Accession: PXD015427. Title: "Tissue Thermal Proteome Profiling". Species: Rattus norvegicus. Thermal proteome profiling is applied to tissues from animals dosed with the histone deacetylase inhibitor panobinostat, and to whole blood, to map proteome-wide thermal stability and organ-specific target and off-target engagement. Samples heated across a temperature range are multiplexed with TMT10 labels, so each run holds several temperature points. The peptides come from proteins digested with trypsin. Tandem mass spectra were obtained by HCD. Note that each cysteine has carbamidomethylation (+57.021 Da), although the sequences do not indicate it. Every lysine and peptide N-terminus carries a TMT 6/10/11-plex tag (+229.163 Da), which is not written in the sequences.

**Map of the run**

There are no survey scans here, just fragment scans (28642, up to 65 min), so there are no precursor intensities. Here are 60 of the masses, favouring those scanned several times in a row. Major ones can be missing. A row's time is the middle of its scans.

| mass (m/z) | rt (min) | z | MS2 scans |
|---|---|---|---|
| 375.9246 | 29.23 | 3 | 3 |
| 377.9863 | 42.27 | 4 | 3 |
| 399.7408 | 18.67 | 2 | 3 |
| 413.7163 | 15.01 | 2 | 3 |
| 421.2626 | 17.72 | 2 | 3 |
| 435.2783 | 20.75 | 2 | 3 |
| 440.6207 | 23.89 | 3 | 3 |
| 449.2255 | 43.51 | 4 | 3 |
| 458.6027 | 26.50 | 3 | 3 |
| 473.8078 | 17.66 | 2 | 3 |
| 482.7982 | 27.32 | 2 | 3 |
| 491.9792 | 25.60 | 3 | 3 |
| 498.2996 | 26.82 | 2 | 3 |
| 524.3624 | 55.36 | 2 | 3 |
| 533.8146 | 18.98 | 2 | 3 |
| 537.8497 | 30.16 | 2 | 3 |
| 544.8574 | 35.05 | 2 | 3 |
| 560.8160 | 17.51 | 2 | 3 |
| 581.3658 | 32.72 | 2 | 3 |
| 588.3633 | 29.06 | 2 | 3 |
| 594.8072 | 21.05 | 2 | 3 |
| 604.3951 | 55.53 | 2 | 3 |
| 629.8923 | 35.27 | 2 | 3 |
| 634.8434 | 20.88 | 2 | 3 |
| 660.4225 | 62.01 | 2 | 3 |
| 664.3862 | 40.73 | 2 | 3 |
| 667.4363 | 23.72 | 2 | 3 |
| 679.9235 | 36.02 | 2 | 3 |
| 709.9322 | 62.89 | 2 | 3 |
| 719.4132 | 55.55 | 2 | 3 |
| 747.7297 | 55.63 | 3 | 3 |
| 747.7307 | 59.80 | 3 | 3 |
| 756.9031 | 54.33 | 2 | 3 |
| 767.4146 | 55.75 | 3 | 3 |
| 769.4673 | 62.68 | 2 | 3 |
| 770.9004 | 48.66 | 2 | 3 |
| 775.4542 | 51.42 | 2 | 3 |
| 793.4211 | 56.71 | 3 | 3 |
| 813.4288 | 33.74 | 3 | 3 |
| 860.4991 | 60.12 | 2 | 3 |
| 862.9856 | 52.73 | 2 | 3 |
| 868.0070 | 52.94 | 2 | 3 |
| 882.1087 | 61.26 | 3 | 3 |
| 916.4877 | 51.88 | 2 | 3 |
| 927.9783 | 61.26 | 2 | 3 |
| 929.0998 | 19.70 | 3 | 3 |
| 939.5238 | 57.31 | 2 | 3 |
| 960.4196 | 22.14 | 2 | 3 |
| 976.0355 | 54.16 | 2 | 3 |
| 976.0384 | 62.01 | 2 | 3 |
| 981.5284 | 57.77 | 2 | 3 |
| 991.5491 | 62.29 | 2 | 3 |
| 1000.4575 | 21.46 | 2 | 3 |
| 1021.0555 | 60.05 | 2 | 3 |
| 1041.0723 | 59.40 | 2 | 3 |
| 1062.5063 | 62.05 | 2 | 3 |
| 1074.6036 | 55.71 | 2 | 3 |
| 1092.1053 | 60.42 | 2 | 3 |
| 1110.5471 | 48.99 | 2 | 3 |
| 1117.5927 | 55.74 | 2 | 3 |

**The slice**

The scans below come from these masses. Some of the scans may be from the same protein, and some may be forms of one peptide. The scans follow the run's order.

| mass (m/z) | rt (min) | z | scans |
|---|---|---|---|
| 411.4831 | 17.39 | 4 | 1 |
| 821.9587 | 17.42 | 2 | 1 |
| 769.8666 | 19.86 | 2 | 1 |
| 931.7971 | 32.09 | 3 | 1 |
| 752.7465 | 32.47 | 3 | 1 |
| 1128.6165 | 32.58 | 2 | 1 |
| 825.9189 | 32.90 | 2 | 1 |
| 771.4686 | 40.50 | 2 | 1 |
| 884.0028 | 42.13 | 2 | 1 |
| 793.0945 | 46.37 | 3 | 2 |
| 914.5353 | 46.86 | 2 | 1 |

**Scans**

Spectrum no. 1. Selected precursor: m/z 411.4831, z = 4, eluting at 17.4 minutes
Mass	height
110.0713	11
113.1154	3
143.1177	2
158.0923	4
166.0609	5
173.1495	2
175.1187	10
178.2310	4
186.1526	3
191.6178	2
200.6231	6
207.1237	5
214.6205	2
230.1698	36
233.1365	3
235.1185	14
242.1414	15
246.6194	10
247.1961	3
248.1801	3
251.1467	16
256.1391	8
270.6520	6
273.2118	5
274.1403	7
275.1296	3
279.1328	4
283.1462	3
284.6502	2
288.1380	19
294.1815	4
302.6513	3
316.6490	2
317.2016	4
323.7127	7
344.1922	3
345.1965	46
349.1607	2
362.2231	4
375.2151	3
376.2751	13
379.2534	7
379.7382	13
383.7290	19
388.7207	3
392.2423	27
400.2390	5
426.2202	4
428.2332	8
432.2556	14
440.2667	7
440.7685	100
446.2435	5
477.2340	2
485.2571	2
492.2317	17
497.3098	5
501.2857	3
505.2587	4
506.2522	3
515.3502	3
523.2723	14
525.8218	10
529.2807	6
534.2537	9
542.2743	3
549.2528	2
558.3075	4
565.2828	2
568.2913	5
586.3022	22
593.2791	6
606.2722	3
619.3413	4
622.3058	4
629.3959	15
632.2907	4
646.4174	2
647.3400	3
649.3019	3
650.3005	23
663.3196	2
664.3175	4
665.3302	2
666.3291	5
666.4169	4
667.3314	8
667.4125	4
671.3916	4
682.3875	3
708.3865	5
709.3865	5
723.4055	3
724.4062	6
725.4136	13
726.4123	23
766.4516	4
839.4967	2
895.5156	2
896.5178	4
Marked peaks:
y(1) +K	376.2751
y(3) +NR	646.4174
y(3)^2+	323.7127
y(4)^2+ +H	392.2423
y(5)^2+ +P	440.7685
y(5)^3+	294.1815
y(6)^2+ +L	497.3098
y(7)^2+ +G	525.8218
b(1) +D	345.1965
b(2) +M(ox)	492.2317
b(3) +T	593.2791
b(4) +G	650.3005
y(2)-17	515.3502
y(3)-17	629.3959
y(4)-17	766.4516
y(4)-17^2+	383.7290
y(5)-17^2+	432.2556
b(2)-64	428.2332
b(3)-64	529.2807
b(4)-64	586.3022
b(4)-18	632.2907
a(1)	317.2016
a(3)	565.2828
a(4)	622.3058
int PH-28	207.1237
int PH	235.1185
int PHN	349.1607
int PHNR	505.2587
Imm-H	110.0713
whole tag	230.1698
Sequence: DM(ox)TGLPHNRK
How sure: high, 99%

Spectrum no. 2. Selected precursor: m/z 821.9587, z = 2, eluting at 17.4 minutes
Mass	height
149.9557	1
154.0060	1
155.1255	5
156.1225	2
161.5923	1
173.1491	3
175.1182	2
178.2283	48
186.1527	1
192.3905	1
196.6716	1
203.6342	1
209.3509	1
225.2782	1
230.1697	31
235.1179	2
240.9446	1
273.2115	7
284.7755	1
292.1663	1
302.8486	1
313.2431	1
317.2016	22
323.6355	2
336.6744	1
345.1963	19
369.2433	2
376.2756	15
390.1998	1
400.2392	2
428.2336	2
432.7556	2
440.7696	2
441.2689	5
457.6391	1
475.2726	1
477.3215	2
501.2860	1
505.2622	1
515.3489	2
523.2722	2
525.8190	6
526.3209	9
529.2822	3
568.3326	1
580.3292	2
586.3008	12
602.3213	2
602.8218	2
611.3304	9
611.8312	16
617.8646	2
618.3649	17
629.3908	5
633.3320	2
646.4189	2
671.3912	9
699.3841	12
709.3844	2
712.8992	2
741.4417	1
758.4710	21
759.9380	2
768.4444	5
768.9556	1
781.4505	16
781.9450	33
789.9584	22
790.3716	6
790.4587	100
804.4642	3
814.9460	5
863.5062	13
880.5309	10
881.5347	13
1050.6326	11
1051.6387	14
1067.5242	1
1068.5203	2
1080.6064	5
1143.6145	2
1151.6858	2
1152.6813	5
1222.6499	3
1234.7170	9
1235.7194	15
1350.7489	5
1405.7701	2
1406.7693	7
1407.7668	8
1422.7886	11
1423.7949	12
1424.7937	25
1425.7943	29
The same neutral mass as scan 1, at another charge and at about the same time. Shared peaks include scan 1's b(1), y(1), y(3), y(5)^2+ and y(7)^2+.
Marked peaks:
y(1) +K	376.2756
y(3) +NR	646.4189
y(5) +PH	880.5309
y(5)^2+	440.7696
y(7) +GL	1050.6326
y(7)^2+	525.8190
y(8) +T	1151.6858
b(1) +D	345.1963
y(2)-17	515.3489
y(3)-17	629.3908
y(5)-17	863.5062
y(9)-64	1234.7170
b(2)-64	428.2336
b(3)-64	529.2822
b(4)-64	586.3008
b(5)-64	699.3841
a(1)	317.2016
precursor-64^2+	789.9584
whole tag	230.1697
y(7) iso1	1051.6387
Sequence: DM(ox)TGLPHNRK
How sure: fairly high, 90%

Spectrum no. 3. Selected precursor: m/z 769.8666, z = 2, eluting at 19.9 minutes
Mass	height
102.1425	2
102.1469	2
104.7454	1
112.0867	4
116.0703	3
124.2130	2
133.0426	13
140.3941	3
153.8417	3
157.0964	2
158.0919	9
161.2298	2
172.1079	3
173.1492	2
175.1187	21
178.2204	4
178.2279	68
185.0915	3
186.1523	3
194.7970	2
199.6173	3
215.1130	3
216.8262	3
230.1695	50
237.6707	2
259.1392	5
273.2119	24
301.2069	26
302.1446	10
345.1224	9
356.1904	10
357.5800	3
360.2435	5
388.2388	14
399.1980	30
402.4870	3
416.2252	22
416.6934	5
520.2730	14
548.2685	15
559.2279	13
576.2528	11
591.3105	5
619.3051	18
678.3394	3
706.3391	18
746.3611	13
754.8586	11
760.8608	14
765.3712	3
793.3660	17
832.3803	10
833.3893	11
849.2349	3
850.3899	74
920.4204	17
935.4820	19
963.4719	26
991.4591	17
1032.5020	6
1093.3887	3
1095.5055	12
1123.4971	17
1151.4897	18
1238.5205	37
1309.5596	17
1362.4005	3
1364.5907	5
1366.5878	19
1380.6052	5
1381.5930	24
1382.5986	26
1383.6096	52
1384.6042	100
Marked peaks:
y(1) +R	175.1187
y(4) +PSG	416.2252
y(5) +C	576.2528
y(7) +GI	746.3611
y(8) +S	833.3893
y(9) +S	920.4204
y(10) +A	991.4591
y(11) +C	1151.4897
y(12) +S	1238.5205
b(1) +A	301.2069
b(2) +S	388.2388
b(3) +C	548.2685
b(4) +A	619.3051
b(5) +S	706.3391
b(6) +S	793.3660
b(7) +G	850.3899
b(8) +I	963.4719
b(9) +C	1123.4971
y(1)-17	158.0919
y(2)-17	215.1130
y(3)-17	302.1446
y(4)-17	399.1980
y(5)-17	559.2279
b(7)-18	832.3803
a(1)	273.2119
a(2)	360.2435
a(3)	520.2730
a(4)	591.3105
a(5)	678.3394
a(6)	765.3712
a(8)	935.4820
a(9)	1095.5055
precursor-18^2+	760.8608
int PS-28	157.0964
int PS	185.0915
int CPS	345.1224
Imm-R-17	112.0867
Imm-C(cam)	133.0426
whole tag	230.1695
Sequence: ASCASSGICPSGR
How sure: high, 99%

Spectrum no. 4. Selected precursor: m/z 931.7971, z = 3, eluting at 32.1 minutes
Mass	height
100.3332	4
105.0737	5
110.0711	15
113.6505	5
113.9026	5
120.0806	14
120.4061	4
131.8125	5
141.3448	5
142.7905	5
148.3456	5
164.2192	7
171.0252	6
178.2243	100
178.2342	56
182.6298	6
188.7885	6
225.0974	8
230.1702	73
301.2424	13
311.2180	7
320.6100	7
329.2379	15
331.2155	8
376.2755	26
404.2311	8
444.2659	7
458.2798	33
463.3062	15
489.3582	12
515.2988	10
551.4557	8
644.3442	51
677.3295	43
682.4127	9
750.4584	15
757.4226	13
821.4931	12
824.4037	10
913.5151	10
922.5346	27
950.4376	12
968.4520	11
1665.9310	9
Marked peaks:
y(1) +K	376.2755
y(2) +S	463.3062
y(5) +STV	750.4584
y(6) +A	821.4931
y(7) +T	922.5346
b(2) +SS	404.2311
b(5) +SAD	677.3295
b(6) +F	824.4037
b(8) +GS	968.4520
b(8)-18	950.4376
Imm-H	110.0711
Imm-F	120.0806
whole tag	230.1702
Sequence: SSSADFGSFSTSQSHQTASTVSK at M+1
How sure: fairly high, 90%

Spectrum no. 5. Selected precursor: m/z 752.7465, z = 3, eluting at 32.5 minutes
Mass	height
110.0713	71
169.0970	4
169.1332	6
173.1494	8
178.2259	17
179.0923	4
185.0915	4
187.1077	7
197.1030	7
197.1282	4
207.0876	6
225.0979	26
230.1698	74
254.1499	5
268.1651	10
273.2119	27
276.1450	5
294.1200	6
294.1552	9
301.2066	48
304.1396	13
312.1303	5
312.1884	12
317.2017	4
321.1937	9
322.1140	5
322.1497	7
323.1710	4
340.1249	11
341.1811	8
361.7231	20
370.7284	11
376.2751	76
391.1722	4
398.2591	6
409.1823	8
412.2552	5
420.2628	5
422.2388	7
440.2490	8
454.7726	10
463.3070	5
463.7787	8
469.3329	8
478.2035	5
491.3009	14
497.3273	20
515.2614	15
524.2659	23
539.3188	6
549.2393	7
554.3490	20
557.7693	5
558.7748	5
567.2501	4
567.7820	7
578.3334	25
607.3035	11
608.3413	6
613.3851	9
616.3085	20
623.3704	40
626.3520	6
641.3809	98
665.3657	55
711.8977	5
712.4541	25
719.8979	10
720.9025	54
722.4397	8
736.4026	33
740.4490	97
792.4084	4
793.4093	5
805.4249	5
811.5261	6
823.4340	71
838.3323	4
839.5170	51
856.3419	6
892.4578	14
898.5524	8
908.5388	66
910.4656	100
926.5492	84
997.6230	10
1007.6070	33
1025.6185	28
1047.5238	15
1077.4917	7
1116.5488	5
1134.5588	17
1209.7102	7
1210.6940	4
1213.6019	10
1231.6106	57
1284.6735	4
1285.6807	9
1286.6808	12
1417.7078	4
Marked peaks:
y(1) +K	376.2751
y(2) +D	491.3009
y(3) +S	578.3334
y(4) +S	665.3657
y(5) +A	736.4026
y(6) +S	823.4340
y(7) +S	910.4656
y(8) +H	1047.5238
y(8)^2+	524.2659
y(9) +S	1134.5588
y(9)^2+	567.7820
y(10) +P	1231.6106
y(10)^2+	616.3085
y(12) +SV	1417.7078
b(1) +A	301.2066
b(2) +P	398.2591
b(3) +V	497.3273
b(4) +G	554.3490
b(5) +S	641.3809
b(6) +V	740.4490
b(7) +V	839.5170
b(8) +S	926.5492
b(9) +V	1025.6185
b(11) +PS	1209.7102
y(6)-18	805.4249
y(7)-18	892.4578
y(8)-18^2+	515.2614
y(9)-18	1116.5488
y(9)-18^2+	558.7748
y(10)-18	1213.6019
y(10)-18^2+	607.3035
b(5)-18	623.3704
b(6)-18	722.4397
b(8)-18	908.5388
b(9)-18	1007.6070
a(1)	273.2119
a(3)	469.3329
a(5)	613.3851
a(6)	712.4541
a(7)	811.5261
a(8)	898.5524
a(9)	997.6230
int SV-18	169.0970
int PV-28	169.1332
int PS	185.0915
int SV	187.1077
int SH-28	197.1030
int PV	197.1282
int SH-18	207.0876
int SH	225.0979
int PVG	254.1499
int SHS-18	294.1200
int PSH-18	304.1396
int SHS	312.1303
int PSH	322.1497
int PVGS	341.1811
int PSHS	409.1823
int PVGSV	440.2490
int PVGSVV	539.3188
int PSHSSA	567.2501
Imm-H	110.0713
whole tag	230.1698
Sequence: APVGSVVSVPSHSSASSDK
How sure: high, 99%

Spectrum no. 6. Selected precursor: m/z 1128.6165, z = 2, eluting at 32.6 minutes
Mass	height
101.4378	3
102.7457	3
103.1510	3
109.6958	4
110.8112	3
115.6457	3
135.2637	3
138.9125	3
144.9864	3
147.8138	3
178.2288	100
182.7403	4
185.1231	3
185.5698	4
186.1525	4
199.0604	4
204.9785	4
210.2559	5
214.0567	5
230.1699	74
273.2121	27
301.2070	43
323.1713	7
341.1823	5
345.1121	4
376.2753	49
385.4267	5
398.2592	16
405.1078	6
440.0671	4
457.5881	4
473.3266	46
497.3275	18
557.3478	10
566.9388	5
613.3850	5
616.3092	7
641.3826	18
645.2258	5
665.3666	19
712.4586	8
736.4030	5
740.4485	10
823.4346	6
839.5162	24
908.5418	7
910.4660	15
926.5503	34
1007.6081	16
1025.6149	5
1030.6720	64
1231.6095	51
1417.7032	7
Same neutral mass as scan 5, at another charge and at about the same time. Recurring here: that scan's y(1), y(4), y(5), y(6), y(7), y(10), y(10)^2+ and y(12).
Marked peaks:
y(1) +K	376.2753
y(4) +SSD	665.3666
y(5) +A	736.4030
y(6) +S	823.4346
y(7) +S	910.4660
y(10) +PSH	1231.6095
y(10)^2+	616.3092
y(12) +SV	1417.7032
b(1) +A	301.2070
b(2) +P	398.2592
b(3) +V	497.3275
b(5) +GS	641.3826
b(6) +V	740.4485
b(7) +V	839.5162
b(8) +S	926.5503
b(9) +V	1025.6149
b(8)-18	908.5418
b(9)-18	1007.6081
a(1)	273.2121
a(5)	613.3850
a(6)	712.4586
int PVGS	341.1823
whole tag	230.1699
Sequence: APVGSVVSVPSHSSASSDK
How sure: high, 99%

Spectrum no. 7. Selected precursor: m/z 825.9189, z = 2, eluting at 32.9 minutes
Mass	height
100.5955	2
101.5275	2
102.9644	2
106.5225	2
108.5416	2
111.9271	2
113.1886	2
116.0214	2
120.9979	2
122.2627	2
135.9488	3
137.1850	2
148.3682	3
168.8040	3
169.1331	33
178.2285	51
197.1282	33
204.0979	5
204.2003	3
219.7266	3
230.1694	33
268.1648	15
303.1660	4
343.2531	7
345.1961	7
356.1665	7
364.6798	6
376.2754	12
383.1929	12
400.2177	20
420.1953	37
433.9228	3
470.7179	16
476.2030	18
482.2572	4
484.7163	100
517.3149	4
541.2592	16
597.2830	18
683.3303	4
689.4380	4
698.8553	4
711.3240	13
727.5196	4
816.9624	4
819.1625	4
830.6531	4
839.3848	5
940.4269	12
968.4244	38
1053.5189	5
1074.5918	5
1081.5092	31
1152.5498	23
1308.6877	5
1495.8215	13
Marked peaks:
y(2) +AN	204.0979
y(3) +V	303.1660
y(4) +P	400.2177
b(1) +D	345.1961
b(2) +H	482.2572
b(3) +D	597.2830
b(4) +N	711.3240
b(5) +Q	839.3848
b(6) +E	968.4244
b(6)^2+	484.7163
b(7) +I	1081.5092
b(7)^2+	541.2592
b(8) +A	1152.5498
y(4)-17	383.1929
b(6)-17^2+	476.2030
a(4)	683.3303
a(6)	940.4269
a(7)	1053.5189
int VP-28	169.1331
int VP	197.1282
int AVP	268.1648
whole tag	230.1694
Sequence: DHDNQEIAVPVAN
How sure: high, 99%

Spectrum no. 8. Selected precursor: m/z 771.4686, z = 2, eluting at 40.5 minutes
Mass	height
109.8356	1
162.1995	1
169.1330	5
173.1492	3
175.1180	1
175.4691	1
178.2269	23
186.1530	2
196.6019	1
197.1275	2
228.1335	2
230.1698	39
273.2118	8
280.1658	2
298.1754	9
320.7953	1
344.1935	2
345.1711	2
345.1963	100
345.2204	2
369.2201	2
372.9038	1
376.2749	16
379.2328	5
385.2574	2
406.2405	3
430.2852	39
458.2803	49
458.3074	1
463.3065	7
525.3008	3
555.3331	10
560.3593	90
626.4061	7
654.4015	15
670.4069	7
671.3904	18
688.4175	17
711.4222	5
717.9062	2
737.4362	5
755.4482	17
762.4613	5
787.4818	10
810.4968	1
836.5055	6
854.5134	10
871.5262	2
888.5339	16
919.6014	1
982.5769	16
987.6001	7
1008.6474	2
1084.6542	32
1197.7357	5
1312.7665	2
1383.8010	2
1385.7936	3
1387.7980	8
Marked peaks:
y(1) +K	376.2749
y(2) +S	463.3065
y(3) +P	560.3593
y(4) +Q	688.4175
y(5) +V	787.4818
y(6) +T	888.5339
y(7) +V	987.6001
y(8) +P	1084.6542
y(9) +I	1197.7357
b(1) +D	345.1963
b(2) +I	458.2803
b(3) +P	555.3331
b(4) +V	654.4015
b(5) +T	755.4482
b(6) +V	854.5134
b(7) +Q	982.5769
y(4)-18	670.4069
y(4)-17	671.3904
b(5)-18	737.4362
b(6)-18	836.5055
a(2)	430.2852
a(4)	626.4061
precursor-18^2+	762.4613
int PV-28	169.1330
int PV	197.1275
int VQ	228.1335
int PVT-18	280.1658
int PVT	298.1754
int PVTVQ	525.3008
whole tag	230.1698
Sequence: DIPVTVQPSK
How sure: high, 99%

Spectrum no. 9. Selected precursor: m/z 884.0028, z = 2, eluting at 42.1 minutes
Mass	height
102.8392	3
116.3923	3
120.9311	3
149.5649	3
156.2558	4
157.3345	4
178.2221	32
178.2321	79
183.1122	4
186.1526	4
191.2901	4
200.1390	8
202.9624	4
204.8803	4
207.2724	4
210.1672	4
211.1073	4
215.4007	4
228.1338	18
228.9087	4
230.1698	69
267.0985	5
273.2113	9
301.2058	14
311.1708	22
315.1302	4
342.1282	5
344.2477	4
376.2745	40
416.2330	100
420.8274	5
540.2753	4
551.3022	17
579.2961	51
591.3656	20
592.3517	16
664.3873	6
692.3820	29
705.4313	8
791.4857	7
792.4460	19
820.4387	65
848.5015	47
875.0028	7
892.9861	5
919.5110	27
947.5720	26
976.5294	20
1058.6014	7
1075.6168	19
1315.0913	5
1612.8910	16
Marked peaks:
y(1) +K	376.2745
y(3) +SQ	591.3656
y(5) +VT	791.4857
y(6) +G	848.5015
y(7) +V	947.5720
b(1) +A	301.2058
b(2) +D	416.2330
b(3) +Y	579.2961
b(4) +L	692.3820
b(5) +Q	820.4387
b(6) +V	919.5110
b(7) +G	976.5294
y(8)-17	1058.6014
a(1)	273.2113
a(3)	551.3022
a(4)	664.3873
a(5)	792.4460
precursor-18^2+	875.0028
int QV-28	200.1390
int QV	228.1338
whole tag	230.1698
Sequence: ADYLQVGVTSQK
How sure: high, 99%

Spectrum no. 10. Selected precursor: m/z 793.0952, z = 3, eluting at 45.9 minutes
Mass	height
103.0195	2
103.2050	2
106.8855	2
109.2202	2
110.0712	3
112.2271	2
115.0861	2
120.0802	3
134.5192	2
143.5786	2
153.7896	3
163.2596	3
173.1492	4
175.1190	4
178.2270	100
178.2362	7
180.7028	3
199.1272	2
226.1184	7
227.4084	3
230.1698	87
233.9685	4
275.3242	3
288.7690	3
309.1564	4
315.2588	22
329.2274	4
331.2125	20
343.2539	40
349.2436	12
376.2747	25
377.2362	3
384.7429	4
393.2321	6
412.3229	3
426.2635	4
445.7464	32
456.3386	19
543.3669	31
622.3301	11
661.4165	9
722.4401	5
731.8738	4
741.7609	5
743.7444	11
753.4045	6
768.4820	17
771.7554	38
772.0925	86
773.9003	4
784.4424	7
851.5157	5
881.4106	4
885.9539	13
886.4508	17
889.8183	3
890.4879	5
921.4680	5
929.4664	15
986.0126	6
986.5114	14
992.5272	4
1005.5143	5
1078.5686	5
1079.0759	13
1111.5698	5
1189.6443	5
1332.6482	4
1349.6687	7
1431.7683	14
Marked peaks:
y(1) +K	376.2747
y(3) +RE	661.4165
y(3)^2+	331.2125
y(5) +ND	890.4879
y(5)^2+	445.7464
y(6) +D	1005.5143
y(8) +AL	1189.6443
y(9) +C	1349.6687
y(10)^2+ +I	731.8738
b(1) +I	343.2539
b(2) +I	456.3386
b(3) +S	543.3669
b(5) +PQ	768.4820
y(9)-17	1332.6482
b(6)-64	851.5157
a(1)	315.2588
precursor-64^3+	771.7554
whole tag	230.1698
precursor-64^3+ iso1	772.0925
Sequence: IISPQM(ox)ICALDNDREK
How sure: high, 99%

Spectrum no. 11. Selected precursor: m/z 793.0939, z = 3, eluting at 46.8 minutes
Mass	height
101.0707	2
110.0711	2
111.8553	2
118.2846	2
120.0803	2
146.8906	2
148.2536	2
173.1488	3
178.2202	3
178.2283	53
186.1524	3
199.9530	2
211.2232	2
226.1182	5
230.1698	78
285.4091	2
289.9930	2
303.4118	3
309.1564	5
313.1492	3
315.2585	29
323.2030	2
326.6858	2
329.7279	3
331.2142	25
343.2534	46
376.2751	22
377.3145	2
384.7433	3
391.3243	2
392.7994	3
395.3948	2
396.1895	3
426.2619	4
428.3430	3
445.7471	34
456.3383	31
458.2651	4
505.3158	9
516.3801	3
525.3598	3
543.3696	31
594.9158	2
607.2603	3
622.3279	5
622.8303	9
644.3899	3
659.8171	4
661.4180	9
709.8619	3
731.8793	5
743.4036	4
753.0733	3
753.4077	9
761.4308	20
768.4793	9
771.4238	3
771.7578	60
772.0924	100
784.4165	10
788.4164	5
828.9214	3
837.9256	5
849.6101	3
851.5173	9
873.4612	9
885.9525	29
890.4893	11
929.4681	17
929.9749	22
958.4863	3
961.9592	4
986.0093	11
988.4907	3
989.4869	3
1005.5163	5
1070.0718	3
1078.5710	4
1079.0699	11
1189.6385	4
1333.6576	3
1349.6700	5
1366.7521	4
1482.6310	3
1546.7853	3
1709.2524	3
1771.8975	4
Same precursor as scan 10. Recurring here: that scan's y(3), y(3)^2+, y(5), y(5)^2+, y(6), y(8), y(9) and y(10)^2+.
Marked peaks:
y(1) +K	376.2751
y(2) +E	505.3158
y(3) +R	661.4180
y(3)^2+	331.2142
y(5) +ND	890.4893
y(5)^2+	445.7471
y(6) +D	1005.5163
y(8) +AL	1189.6385
y(9) +C	1349.6700
y(10)^2+ +I	731.8793
b(1) +I	343.2534
b(2) +I	456.3383
b(3) +S	543.3696
b(5) +PQ	768.4793
y(3)-17	644.3899
y(5)-17	873.4612
y(6)-17	988.4907
b(3)-18	525.3598
b(6)-64	851.5173
a(1)	315.2585
a(2)	428.3430
precursor-64^3+	771.7578
int SPQ	313.1492
Imm-Q	101.0707
whole tag	230.1698
precursor-64^3+ iso1	772.0924
y(6)-17 iso1	989.4869
Sequence: IISPQM(ox)ICALDNDREK
How sure: high, 99%

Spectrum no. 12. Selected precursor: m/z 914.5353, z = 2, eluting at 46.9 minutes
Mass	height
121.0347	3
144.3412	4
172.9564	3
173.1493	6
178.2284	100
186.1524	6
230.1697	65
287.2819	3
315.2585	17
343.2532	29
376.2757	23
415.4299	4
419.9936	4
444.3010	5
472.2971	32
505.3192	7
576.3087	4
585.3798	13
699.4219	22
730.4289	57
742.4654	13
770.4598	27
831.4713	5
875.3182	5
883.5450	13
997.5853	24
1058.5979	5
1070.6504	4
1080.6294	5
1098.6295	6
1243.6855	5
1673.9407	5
Marked peaks:
y(1) +K	376.2757
y(2) +E	505.3192
y(4) +PQ	730.4289
y(5) +T	831.4713
y(7) +LN	1058.5979
y(10) +GGA	1243.6855
b(1) +L	343.2532
b(2) +E	472.2971
b(3) +L	585.3798
b(5) +GG	699.4219
b(6) +A	770.4598
b(7) +L	883.5450
b(8) +N	997.5853
b(9) +T	1098.6295
b(9)-18	1080.6294
a(1)	315.2585
a(2)	444.3010
a(6)	742.4654
whole tag	230.1697
Sequence: LELGGALNTPQEK
How sure: high, 99%

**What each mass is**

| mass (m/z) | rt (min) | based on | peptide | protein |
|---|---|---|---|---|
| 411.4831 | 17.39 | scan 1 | DM(ox)TGLPHNRK | Agfg1 |
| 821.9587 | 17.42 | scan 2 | DM(ox)TGLPHNRK | Agfg1 |
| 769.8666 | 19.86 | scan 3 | ASCASSGICPSGR | Prss50 |
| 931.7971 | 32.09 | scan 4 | SSSADFGSFSTSQSHQTASTVSK at M+1 | Agfg1 |
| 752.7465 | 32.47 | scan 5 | APVGSVVSVPSHSSASSDK | Agfg1 |
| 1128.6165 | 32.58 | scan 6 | APVGSVVSVPSHSSASSDK | Agfg1 |
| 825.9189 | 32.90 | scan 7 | DHDNQEIAVPVAN | Npm3 |
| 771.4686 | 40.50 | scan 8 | DIPVTVQPSK | Tp53bp1 |
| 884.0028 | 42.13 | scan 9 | ADYLQVGVTSQK | Bbs7 |
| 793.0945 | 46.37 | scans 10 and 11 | IISPQM(ox)ICALDNDREK | Prss50 |
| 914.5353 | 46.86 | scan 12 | LELGGALNTPQEK | Bbs7 |

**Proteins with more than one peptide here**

- Scans 1, 2, 4, 5 and 6: 3 peptides of Arf-GAP domain and FG repeat-containing protein 1 (Agfg1, Q4KLH5). These scans cover residues 19-28, 291-313 and 355-373 of its 561 residues.
- Scans 3, 10 and 11: 2 peptides of Serine protease 50 (Prss50, D4A1L9). These scans cover residues 86-98 and 328-343 of its 424 residues.
- Scans 9 and 12: 2 peptides of Bardet-Biedl syndrome 7 protein homolog (Bbs7, Q66H90). These scans cover residues 8-19 and 69-81 of its 715 residues.